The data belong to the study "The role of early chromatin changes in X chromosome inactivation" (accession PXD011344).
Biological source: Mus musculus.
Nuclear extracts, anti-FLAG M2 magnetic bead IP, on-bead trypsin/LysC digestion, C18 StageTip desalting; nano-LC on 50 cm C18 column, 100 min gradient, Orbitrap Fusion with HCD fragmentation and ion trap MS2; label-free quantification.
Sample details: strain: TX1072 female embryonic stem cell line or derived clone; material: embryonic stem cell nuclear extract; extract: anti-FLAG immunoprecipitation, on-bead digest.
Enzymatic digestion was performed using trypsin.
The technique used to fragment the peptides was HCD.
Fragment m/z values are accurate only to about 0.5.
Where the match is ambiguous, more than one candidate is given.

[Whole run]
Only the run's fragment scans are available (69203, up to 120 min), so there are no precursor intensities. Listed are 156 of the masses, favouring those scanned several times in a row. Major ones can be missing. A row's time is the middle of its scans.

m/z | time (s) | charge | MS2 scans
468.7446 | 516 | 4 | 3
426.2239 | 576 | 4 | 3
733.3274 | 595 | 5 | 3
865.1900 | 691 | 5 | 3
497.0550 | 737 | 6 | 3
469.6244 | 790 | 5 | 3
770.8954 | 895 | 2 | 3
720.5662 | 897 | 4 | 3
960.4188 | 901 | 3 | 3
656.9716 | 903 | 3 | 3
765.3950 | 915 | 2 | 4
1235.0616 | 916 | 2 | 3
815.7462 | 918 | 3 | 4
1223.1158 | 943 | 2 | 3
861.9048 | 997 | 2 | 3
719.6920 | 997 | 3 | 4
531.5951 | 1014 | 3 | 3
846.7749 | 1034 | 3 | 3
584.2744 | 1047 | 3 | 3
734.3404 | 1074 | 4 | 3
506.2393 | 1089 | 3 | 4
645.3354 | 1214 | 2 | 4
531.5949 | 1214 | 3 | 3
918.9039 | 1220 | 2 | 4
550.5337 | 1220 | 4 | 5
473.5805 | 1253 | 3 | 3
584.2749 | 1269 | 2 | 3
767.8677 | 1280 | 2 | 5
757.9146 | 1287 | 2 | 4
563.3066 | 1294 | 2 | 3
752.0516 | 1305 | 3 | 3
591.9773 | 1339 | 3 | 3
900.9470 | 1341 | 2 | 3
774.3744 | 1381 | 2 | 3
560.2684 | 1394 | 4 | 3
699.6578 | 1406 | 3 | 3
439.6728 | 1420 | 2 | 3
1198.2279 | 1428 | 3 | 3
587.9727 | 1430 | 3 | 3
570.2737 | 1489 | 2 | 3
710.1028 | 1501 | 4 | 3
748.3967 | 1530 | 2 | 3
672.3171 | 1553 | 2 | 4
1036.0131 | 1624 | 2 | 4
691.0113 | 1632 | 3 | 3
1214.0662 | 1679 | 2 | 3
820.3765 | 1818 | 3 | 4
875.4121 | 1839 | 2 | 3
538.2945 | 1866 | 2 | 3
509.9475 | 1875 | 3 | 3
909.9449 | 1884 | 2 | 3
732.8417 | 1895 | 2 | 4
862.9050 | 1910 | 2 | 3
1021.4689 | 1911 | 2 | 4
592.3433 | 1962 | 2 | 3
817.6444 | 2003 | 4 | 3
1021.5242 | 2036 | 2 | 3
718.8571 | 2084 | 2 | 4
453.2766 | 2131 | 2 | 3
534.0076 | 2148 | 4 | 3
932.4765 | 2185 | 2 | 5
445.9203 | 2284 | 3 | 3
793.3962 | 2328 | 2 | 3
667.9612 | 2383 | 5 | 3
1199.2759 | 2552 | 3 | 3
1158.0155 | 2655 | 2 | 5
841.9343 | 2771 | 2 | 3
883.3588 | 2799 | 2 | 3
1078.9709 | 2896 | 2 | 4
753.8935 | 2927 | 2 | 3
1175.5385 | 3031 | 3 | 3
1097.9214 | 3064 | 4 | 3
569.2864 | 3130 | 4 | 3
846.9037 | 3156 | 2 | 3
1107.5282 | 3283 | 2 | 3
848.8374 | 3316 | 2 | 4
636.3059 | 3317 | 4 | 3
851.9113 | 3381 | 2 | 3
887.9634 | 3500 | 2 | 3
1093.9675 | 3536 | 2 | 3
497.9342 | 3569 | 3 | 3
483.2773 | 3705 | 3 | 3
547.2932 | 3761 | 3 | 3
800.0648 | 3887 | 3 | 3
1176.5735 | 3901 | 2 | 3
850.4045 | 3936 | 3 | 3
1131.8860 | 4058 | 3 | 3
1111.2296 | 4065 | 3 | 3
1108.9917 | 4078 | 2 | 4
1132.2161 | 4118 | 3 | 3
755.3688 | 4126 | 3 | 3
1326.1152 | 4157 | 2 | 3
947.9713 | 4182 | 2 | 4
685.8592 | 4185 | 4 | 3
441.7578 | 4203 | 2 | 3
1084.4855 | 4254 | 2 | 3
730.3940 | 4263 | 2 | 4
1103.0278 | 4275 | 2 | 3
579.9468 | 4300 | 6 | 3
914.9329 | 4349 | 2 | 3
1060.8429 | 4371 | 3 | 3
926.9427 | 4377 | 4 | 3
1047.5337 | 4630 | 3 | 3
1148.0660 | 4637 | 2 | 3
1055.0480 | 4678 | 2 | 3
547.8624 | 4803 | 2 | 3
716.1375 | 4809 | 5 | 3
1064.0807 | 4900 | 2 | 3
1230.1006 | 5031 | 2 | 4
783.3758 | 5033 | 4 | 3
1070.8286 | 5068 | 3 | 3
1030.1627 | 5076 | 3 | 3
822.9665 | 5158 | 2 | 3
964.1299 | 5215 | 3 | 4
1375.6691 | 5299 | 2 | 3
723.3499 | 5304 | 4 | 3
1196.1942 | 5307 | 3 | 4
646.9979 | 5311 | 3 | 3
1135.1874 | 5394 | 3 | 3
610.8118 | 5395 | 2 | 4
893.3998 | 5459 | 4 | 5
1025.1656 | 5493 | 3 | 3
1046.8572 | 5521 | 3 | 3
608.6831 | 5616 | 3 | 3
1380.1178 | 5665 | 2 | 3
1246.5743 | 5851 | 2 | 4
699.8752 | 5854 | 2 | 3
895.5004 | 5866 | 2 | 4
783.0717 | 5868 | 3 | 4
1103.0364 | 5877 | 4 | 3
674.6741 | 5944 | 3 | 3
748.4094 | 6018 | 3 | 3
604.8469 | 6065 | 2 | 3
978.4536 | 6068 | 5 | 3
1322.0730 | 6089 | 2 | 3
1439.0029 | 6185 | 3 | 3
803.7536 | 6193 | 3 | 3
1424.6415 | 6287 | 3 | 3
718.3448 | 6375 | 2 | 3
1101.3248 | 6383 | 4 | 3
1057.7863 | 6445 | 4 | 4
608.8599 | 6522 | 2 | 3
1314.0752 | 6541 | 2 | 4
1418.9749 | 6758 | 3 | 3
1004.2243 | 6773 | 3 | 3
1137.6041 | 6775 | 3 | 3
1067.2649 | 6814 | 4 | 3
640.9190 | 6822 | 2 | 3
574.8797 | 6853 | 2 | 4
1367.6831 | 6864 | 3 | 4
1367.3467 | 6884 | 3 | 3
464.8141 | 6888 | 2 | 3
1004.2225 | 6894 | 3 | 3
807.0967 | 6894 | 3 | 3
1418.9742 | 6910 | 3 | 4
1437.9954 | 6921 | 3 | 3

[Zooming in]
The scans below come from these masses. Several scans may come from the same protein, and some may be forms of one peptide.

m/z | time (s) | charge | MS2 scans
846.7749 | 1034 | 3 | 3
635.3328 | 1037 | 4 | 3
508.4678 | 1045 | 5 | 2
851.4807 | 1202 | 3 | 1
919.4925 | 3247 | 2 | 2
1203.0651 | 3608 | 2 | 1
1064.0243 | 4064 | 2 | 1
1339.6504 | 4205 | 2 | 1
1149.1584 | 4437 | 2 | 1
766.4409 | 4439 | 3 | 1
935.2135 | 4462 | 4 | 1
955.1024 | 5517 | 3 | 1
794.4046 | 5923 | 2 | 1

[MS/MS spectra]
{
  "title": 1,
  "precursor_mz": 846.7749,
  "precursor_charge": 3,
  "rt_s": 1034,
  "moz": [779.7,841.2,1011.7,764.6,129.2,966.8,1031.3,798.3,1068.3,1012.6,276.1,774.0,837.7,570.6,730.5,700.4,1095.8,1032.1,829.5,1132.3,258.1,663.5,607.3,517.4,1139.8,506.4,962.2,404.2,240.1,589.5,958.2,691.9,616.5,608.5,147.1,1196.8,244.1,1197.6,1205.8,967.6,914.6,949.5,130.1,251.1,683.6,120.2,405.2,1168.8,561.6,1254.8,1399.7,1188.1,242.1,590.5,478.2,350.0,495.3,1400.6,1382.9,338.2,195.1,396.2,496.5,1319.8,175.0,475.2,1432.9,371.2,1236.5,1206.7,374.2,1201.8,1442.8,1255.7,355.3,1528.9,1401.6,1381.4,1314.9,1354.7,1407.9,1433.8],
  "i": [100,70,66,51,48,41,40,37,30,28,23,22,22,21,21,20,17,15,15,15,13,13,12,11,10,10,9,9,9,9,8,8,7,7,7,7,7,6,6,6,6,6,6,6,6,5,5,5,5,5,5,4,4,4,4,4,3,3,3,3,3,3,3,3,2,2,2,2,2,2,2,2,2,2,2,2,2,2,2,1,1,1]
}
Shortlist:
  SDFKEYEKEQDKPANLVLKEK, 0.99
Annotation:
immonium F	120.2
y1-H2O	129.2
y1	147.1
a2	175.0
y2-H2O	258.1
y2	276.1
b3	350.0
y3	404.2
b4	478.2
y9++	506.4
y4	517.4
y10++	570.6
b5	607.3
y5	616.5
b11++	700.4
y18+++	730.5
b12++	764.6
y19+++	779.7
b20+++	798.3
precursor-H2O+++	841.2
y8	914.6
b16++	962.2
y16++	966.8
y9	1011.7
y9 isotope	1012.6
y17++	1031.3
b18++	1068.3
b19++	1132.3
y10	1139.8
y19++	1168.8
b20++	1196.8
y11	1254.8
y11 isotope	1255.7
y12	1382.9
b11	1399.7
b11 isotope	1400.6

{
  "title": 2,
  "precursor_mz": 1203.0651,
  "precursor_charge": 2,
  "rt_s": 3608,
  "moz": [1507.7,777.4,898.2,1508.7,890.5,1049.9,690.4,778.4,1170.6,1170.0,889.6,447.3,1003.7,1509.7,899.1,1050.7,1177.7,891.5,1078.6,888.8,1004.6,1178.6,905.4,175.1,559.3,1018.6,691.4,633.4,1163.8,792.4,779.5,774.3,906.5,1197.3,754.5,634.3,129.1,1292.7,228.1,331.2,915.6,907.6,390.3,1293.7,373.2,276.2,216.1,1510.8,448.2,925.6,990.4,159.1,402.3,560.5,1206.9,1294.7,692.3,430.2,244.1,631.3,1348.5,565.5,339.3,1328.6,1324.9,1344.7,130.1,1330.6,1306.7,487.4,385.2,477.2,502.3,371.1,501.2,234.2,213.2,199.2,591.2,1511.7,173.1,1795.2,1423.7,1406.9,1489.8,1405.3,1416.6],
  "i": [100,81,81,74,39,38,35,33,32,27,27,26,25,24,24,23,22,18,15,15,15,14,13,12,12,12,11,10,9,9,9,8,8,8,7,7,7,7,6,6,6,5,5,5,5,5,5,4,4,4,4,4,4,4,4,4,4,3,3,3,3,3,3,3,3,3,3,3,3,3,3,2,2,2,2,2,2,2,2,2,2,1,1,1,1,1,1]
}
Shortlist: unidentified

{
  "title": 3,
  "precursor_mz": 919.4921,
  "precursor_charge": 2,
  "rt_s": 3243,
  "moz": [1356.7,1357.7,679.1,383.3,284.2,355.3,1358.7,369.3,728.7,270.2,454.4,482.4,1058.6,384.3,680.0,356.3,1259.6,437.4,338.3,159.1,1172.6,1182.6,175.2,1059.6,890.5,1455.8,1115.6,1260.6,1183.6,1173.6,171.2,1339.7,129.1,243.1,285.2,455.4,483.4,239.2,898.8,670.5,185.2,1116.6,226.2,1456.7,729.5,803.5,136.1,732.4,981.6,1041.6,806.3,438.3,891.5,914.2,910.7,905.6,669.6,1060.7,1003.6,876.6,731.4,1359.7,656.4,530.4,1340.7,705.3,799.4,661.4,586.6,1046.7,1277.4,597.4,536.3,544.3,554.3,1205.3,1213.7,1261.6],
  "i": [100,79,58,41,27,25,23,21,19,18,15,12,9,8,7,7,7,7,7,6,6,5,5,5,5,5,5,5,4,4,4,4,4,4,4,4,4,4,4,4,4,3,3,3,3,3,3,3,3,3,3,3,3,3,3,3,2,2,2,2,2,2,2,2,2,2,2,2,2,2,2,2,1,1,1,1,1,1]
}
Shortlist:
  LGLVVPSGGPASANQSIDR, 0.99
Annotation:
b2	171.2
y1	175.2
b3	284.2
a4	355.3
b4	383.3
b4 isotope	384.3
a5	454.4
b5	482.4
b5 isotope	483.4
y14++	679.1
y15++	728.7
y6	732.4
y7	803.5
y8	890.5
y8 isotope	891.5
precursor-H2O++	910.7
y10-NH3	1041.6
y10	1058.6
y10 isotope	1059.6
y11	1115.6
y11 isotope	1116.6
y12	1172.6
y12 isotope	1173.6
y13	1259.6
y13 isotope	1260.6
y14-NH3	1339.7
y14-NH3 isotope	1340.7
y14	1356.7
y14 isotope	1357.7
y15	1455.8
y15 isotope	1456.7

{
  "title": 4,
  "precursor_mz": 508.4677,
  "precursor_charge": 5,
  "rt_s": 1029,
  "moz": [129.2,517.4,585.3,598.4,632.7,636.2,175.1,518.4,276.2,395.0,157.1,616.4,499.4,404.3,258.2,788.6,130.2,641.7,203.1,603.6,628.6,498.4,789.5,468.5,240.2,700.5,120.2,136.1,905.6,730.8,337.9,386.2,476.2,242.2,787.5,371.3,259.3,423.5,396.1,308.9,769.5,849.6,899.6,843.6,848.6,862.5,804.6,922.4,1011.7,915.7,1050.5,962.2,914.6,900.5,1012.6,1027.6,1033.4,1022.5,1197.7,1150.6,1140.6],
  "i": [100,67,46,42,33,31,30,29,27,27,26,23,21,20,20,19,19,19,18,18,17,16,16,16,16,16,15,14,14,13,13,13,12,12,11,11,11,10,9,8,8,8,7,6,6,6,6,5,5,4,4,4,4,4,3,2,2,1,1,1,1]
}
Same neutral mass as scan 1, in a different charge state and at about the same time. The peaks in common include that scan's b16++, y2, y3, y4, y5, y8, y9 and y18+++.
Shortlist:
  SDFKEYEKEQDKPANLVLKEK, 0.99
Annotation:
immonium F	120.2
y1-H2O	129.2
immonium Y	136.1
a2	175.1
b2	203.1
y2-H2O	258.2
y2	276.2
y5++	308.9
y3	404.3
y4	517.4
y4 isotope	518.4
y5-H2O	598.4
y5	616.4
b16+++	641.7
b11++	700.5
y18+++	730.8
y7	843.6
b14++	848.6
b7	899.6
b7 isotope	900.5
b15++	905.6
y8	914.6
b16++	962.2
y9	1011.7
y9 isotope	1012.6
b8	1027.6

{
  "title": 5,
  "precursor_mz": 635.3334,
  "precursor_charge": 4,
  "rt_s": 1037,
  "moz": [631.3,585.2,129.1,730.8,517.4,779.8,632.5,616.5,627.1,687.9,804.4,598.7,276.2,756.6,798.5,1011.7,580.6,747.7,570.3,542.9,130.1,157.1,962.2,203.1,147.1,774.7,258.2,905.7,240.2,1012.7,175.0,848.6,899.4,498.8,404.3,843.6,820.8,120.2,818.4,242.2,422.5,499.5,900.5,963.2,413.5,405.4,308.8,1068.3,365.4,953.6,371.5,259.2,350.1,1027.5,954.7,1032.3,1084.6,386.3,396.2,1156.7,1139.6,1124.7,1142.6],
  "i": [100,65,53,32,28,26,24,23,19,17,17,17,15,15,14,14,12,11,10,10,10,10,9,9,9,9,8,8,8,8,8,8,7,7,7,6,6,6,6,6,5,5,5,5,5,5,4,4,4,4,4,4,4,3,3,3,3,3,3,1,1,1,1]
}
The same neutral mass as scan 1, at another charge and at about the same time. Shared peaks include that scan's y1, y2, y3, y4, y5, y9, y18+++ and y19+++.
Shortlist:
  SDFKEYEKEQDKPANLVLKEK, 0.99
Annotation:
immonium F	120.2
y1-H2O	129.1
y1	147.1
a2	175.0
b2	203.1
y2-H2O	258.2
y2	276.2
y5++	308.8
b3	350.1
y6++	365.4
y3-H2O	386.3
y3	404.3
y7++	422.5
y4	517.4
y5	616.5
precursor-H2O++++	631.3
y17+++	687.9
y18+++	730.8
y13++	756.6
y19+++	779.8
b20+++	798.5
y14++	820.8
y7	843.6
b14++	848.6
b7	899.4
b7 isotope	900.5
b15++	905.7
b16++	962.2
y9	1011.7
y9 isotope	1012.7
b8	1027.5
b18++	1068.3
b9	1156.7

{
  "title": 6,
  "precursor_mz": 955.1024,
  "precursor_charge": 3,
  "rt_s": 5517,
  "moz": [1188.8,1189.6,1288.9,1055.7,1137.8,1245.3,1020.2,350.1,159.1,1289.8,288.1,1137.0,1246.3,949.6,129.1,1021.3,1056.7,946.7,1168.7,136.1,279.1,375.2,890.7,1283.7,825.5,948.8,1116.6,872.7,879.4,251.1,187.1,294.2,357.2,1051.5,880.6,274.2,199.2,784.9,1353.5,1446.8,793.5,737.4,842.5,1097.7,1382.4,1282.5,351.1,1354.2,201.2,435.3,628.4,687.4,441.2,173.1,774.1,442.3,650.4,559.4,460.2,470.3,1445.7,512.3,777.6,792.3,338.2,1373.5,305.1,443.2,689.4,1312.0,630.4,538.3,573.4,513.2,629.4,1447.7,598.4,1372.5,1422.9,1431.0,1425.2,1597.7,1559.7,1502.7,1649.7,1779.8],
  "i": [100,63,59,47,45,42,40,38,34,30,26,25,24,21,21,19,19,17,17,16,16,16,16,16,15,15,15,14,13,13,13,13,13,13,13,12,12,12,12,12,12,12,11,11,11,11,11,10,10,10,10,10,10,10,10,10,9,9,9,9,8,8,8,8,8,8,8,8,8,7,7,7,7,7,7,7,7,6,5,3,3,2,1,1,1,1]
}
Shortlist:
  TGESLCYAFIEFEKEEDCEKAFFK, 0.99
Annotation:
y1-H2O	129.1
immonium Y	136.1
b2	159.1
b3	288.1
y2	294.2
b4-H2O	357.2
b4	375.2
y3	441.2
b5-H2O	470.3
y4	512.3
y11++	687.4
b20+++	784.9
y13++	825.5
y15++	946.7
y16++	1020.2
y17++	1055.7
y9	1116.6
y18++	1137.0
y19++	1188.8
y20++	1245.3
y21++	1288.9
y22++	1353.5
y23-H2O++	1372.5
y11	1373.5
y12	1502.7
y13	1649.7

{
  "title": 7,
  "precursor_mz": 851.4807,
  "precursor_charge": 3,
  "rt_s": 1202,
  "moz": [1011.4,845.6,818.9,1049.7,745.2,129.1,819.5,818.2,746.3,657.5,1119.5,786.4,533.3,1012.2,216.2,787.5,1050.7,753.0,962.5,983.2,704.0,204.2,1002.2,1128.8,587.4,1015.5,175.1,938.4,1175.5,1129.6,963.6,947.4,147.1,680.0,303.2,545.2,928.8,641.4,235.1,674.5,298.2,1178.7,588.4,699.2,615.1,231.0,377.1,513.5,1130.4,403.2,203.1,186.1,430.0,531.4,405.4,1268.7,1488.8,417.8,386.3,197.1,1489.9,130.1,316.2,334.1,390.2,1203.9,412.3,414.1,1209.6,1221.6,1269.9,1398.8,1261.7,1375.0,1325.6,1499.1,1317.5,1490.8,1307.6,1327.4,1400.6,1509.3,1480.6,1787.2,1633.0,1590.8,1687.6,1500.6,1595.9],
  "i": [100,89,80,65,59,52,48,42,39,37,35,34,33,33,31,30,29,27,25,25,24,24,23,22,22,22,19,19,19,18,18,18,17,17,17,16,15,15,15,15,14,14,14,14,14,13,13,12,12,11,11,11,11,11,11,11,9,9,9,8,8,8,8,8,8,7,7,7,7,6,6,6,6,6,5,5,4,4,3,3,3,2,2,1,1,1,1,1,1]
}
Shortlist:
  TTISKPHVAKPPEQLHSLPLTEK selected as M+1, 0.98
Annotation:
y1-H2O	129.1
y1	147.1
a2	175.1
b2	203.1
b3-H2O	298.2
b3	316.2
y3	377.1
b4	403.2
b5	531.4
y5	587.4
y18+++	674.5
y13++	745.2
precursor-H2O+++	845.6
y17++	962.5
b18++	983.2
y18-H2O++	1002.2
y18++	1011.4
y21++	1175.5
y13	1488.8
y13 isotope	1489.9
y16	1787.2

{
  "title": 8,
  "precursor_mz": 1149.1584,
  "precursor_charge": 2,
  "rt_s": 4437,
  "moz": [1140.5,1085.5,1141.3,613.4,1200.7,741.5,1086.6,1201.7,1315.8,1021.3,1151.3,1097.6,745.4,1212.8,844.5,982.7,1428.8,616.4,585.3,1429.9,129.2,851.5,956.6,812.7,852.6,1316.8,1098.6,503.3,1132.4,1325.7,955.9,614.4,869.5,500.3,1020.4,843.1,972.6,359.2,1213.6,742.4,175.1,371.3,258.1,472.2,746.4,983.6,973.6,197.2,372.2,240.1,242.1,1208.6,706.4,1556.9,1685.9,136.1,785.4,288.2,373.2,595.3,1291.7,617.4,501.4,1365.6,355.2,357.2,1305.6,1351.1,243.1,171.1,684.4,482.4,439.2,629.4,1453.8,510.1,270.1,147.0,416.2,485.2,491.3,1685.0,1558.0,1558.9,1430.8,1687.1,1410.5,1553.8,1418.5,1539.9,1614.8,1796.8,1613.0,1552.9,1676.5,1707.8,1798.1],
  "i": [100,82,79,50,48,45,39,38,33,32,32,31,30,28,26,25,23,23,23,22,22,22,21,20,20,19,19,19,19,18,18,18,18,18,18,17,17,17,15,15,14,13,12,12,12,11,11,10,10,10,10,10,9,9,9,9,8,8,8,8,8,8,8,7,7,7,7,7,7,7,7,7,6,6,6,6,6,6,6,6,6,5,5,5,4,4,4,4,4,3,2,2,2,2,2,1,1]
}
Shortlist:
  KEELLKQLDDLKVELSQLR, 0.99
Annotation:
y1	175.1
b2-H2O	240.1
b2	258.1
y2	288.2
a3	359.2
y3	416.2
a4	472.2
b4-H2O	482.4
y4-H2O	485.2
b4	500.3
b4 isotope	501.4
y4	503.3
a5	585.3
b5-H2O	595.3
b5	613.4
b5 isotope	614.4
y5	616.4
y5 isotope	617.4
b6	741.5
b6 isotope	742.4
y6	745.4
y6 isotope	746.4
y14++	843.1
y7	844.5
b7-H2O	851.5
b7	869.5
y8	972.6
y8 isotope	973.6
b8	982.7
b8 isotope	983.6
y9 or y18++	1085.5
b9	1097.6
b9 isotope	1098.6
precursor-H2O++	1140.5
y10	1200.7
y10 isotope	1201.7
b10	1212.8
b10 isotope	1213.6
y11	1315.8
y11 isotope	1316.8
b11	1325.7
y12	1428.8
y12 isotope	1429.9
b12	1453.8
y13-NH3	1539.9
b13	1552.9
y13	1556.9
y13 isotope	1558.0
y14	1685.0

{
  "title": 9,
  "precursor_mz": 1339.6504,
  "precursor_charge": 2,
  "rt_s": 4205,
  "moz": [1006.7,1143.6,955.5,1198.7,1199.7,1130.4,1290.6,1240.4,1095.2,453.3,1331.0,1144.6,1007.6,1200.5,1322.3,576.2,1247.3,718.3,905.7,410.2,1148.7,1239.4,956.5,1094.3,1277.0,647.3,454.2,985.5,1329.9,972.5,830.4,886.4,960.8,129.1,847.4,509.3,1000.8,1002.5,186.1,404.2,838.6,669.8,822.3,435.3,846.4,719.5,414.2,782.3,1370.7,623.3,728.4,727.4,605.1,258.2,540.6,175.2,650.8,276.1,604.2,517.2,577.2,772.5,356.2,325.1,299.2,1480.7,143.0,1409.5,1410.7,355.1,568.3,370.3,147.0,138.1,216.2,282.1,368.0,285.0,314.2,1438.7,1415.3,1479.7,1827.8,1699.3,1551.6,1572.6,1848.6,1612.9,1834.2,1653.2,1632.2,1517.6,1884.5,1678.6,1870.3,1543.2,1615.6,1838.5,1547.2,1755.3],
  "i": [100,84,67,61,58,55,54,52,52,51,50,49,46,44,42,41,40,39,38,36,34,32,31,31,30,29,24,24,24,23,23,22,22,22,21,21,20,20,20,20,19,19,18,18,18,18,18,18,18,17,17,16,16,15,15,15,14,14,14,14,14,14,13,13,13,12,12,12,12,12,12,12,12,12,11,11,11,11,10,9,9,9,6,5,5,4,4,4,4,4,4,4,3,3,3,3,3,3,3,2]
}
Shortlist: unknown

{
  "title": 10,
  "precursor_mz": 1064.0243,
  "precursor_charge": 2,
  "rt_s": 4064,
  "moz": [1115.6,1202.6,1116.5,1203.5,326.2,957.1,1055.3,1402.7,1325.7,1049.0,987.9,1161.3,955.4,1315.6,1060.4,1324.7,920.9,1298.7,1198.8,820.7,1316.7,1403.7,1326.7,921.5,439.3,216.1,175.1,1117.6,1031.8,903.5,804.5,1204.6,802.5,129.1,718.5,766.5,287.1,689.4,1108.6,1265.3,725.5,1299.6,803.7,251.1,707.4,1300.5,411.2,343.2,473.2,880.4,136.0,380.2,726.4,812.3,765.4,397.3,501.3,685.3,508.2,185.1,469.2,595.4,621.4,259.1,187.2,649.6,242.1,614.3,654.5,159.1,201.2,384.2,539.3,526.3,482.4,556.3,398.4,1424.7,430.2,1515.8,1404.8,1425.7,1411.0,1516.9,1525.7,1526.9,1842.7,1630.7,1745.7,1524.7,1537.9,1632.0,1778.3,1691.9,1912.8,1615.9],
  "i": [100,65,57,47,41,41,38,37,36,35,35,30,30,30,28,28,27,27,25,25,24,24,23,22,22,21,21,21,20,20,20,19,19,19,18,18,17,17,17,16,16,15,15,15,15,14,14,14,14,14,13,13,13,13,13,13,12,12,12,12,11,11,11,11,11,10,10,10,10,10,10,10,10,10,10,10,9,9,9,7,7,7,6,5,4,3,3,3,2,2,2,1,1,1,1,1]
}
Shortlist:
  SQAPLDLSLSPDVSSEASPAR, 0.90
Annotation:
y1	175.1
b2	216.1
a3	259.1
b3	287.1
y3-NH3	326.2
y3	343.2
b4	384.2
y4	430.2
a5	469.2
y5	501.3
b6-NH3	595.4
b7-H2O	707.4
b7	725.5
y8	804.5
b8	812.3
y9	903.5
y18++	920.9
precursor-H2O++	1055.3
y11	1115.6
y11 isotope	1116.5
y12	1202.6
y12 isotope	1203.5
y13-NH3	1298.7
y13-NH3 isotope	1299.6
y13	1315.6
y13 isotope	1316.7
y14	1402.7
y14 isotope	1403.7
b14	1411.0
y15	1515.8
y15 isotope	1516.9
y16	1630.7

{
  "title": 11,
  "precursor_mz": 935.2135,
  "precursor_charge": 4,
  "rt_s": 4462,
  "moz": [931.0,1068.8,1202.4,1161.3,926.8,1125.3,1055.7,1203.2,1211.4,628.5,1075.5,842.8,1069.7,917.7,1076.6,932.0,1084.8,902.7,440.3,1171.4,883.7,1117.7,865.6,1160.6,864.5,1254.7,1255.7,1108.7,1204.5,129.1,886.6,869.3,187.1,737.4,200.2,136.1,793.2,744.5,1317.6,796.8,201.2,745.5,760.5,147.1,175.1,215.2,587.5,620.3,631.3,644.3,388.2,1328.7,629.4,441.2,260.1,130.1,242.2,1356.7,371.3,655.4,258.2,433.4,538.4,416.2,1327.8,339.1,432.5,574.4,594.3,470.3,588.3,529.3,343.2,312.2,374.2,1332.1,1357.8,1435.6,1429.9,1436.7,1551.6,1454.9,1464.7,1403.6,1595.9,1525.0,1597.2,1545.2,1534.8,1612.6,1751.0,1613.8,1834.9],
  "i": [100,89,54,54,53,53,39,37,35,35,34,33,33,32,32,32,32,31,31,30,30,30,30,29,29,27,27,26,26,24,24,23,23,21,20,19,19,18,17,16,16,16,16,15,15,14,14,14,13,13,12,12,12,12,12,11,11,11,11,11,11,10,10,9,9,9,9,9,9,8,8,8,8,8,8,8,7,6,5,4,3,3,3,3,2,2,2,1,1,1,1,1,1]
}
Shortlist:
  NISEIRELENIEEHQSVDIATLEDEAEENKIK, 0.98
Annotation:
y1	147.1
y9++	538.4
y6	760.5
b7	842.8
precursor-H2O++++	931.0
b18++	1068.8
y9	1075.5
b9	1084.8
b29+++	1117.7
b19++	1125.3
b30+++ or b20++	1160.6
b21-H2O++	1202.4
y10	1204.5
b21++	1211.4
y11	1317.6
y23++	1327.8

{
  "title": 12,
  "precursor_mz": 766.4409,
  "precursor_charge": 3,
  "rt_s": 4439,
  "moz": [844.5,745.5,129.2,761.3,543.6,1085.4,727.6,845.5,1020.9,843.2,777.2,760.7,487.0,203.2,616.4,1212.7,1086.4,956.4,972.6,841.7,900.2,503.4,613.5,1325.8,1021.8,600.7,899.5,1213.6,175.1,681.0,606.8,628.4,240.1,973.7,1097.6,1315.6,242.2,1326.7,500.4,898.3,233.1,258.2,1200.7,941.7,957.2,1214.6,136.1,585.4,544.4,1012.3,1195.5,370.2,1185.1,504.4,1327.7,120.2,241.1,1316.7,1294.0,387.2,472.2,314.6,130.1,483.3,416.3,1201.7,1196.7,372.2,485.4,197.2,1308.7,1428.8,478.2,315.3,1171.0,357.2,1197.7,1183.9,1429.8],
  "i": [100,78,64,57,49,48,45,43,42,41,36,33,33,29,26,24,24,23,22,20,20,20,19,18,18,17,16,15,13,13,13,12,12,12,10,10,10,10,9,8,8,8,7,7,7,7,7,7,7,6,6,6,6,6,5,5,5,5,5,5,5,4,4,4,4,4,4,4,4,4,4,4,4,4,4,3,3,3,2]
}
The same neutral mass as scan 8, at another charge and at about the same time. Recurring here: scan 8's y5, y6, y7, y8, y10, y11, y12 and y14++.
Shortlist:
  KEELLKQLDDLKVELSQLR, 0.99
Annotation:
y1	175.1
b2-H2O	240.1
b2	258.2
b3-NH3	370.2
b3	387.2
y3	416.3
b4-NH3	483.3
y8++	487.0
b4	500.4
y4	503.4
y4 isotope	504.4
y9++	543.6
a5	585.4
b10++	606.8
b5	613.5
y5	616.4
b16+++	628.4
y17+++	681.0
b12++	727.6
y6	745.5
precursor-H2O+++	760.7
b13++	777.2
b14++	841.7
y14++	843.2
y7	844.5
y7 isotope	845.5
b15++	898.3
y15++	899.5
b16++	941.7
y16++	956.4
y8	972.6
y8 isotope	973.7
y17++	1020.9
y18++	1085.4
b9	1097.6
y10	1200.7
y10 isotope	1201.7
b10	1212.7
b10 isotope	1213.6
b11-NH3	1308.7
y11	1315.6
y11 isotope	1316.7
b11	1325.8
b11 isotope	1326.7
y12	1428.8
y12 isotope	1429.8

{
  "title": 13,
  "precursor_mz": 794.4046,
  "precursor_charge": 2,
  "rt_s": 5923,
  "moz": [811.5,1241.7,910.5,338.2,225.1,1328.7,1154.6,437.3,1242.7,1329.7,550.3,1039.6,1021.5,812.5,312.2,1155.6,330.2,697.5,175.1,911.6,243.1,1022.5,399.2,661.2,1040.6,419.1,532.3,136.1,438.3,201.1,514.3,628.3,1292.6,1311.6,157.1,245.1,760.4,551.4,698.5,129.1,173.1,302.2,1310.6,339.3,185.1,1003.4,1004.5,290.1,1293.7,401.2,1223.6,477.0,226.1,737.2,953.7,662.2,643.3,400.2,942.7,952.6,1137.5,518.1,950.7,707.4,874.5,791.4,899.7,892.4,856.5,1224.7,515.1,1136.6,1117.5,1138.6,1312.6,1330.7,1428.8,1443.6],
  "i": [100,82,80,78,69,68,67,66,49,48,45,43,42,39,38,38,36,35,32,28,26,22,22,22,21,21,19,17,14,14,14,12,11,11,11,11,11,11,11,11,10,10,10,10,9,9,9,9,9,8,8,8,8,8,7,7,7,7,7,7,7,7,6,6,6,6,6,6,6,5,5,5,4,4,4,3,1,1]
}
Shortlist:
  SLYWKVMLDNYR, 0.99
Annotation:
immonium Y	136.1
y1-H2O	157.1
a2	173.1
y1	175.1
b2	201.1
y2	338.2
b4-H2O	532.3
b4	550.3
b4 isotope	551.4
b5-NH3	661.2
b5-NH3 isotope	662.2
b11++	707.4
b6-NH3	760.4
y6	811.5
y6 isotope	812.5
y7-H2O	892.4
y7	910.5
y7 isotope	911.6
b8	1021.5
b8 isotope	1022.5
b9	1136.6

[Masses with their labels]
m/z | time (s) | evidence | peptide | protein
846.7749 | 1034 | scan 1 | SDFKEYEKEQDKPANLVLKEK | Ppil4
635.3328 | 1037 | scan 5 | SDFKEYEKEQDKPANLVLKEK | Ppil4
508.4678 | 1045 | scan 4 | SDFKEYEKEQDKPANLVLKEK | Ppil4
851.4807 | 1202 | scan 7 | TTISKPHVAKPPEQLHSLPLTEK selected as M+1 | Zbtb21
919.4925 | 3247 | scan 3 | LGLVVPSGGPASANQSIDR | Zbtb21
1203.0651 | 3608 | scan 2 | unknown | -
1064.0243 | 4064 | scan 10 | SQAPLDLSLSPDVSSEASPAR | Pcnx3
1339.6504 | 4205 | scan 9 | unknown | -
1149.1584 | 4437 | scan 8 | KEELLKQLDDLKVELSQLR | Rpl35
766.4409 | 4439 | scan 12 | KEELLKQLDDLKVELSQLR | Rpl35
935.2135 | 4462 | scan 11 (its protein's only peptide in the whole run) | NISEIRELENIEEHQSVDIATLEDEAEENKIK | Smc6 (rests on one peptide)
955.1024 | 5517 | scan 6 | TGESLCYAFIEFEKEEDCEKAFFK | Ppil4
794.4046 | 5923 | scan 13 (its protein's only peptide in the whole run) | SLYWKVMLDNYR | Zfp28 (rests on one peptide)

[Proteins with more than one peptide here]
- Scans 1, 4, 5 and 6: 2 peptides of Peptidyl-prolyl cis-trans isomerase-like 4 (Ppil4, Q9CXG3). These scans cover residues 277-300 and 334-354 of its 492 residues.
- Scans 3 and 7: 2 peptides of Zinc finger and BTB domain containing 21 (Zbtb21, E9Q444). These scans cover residues 212-234 and 341-359 of its 1094 residues.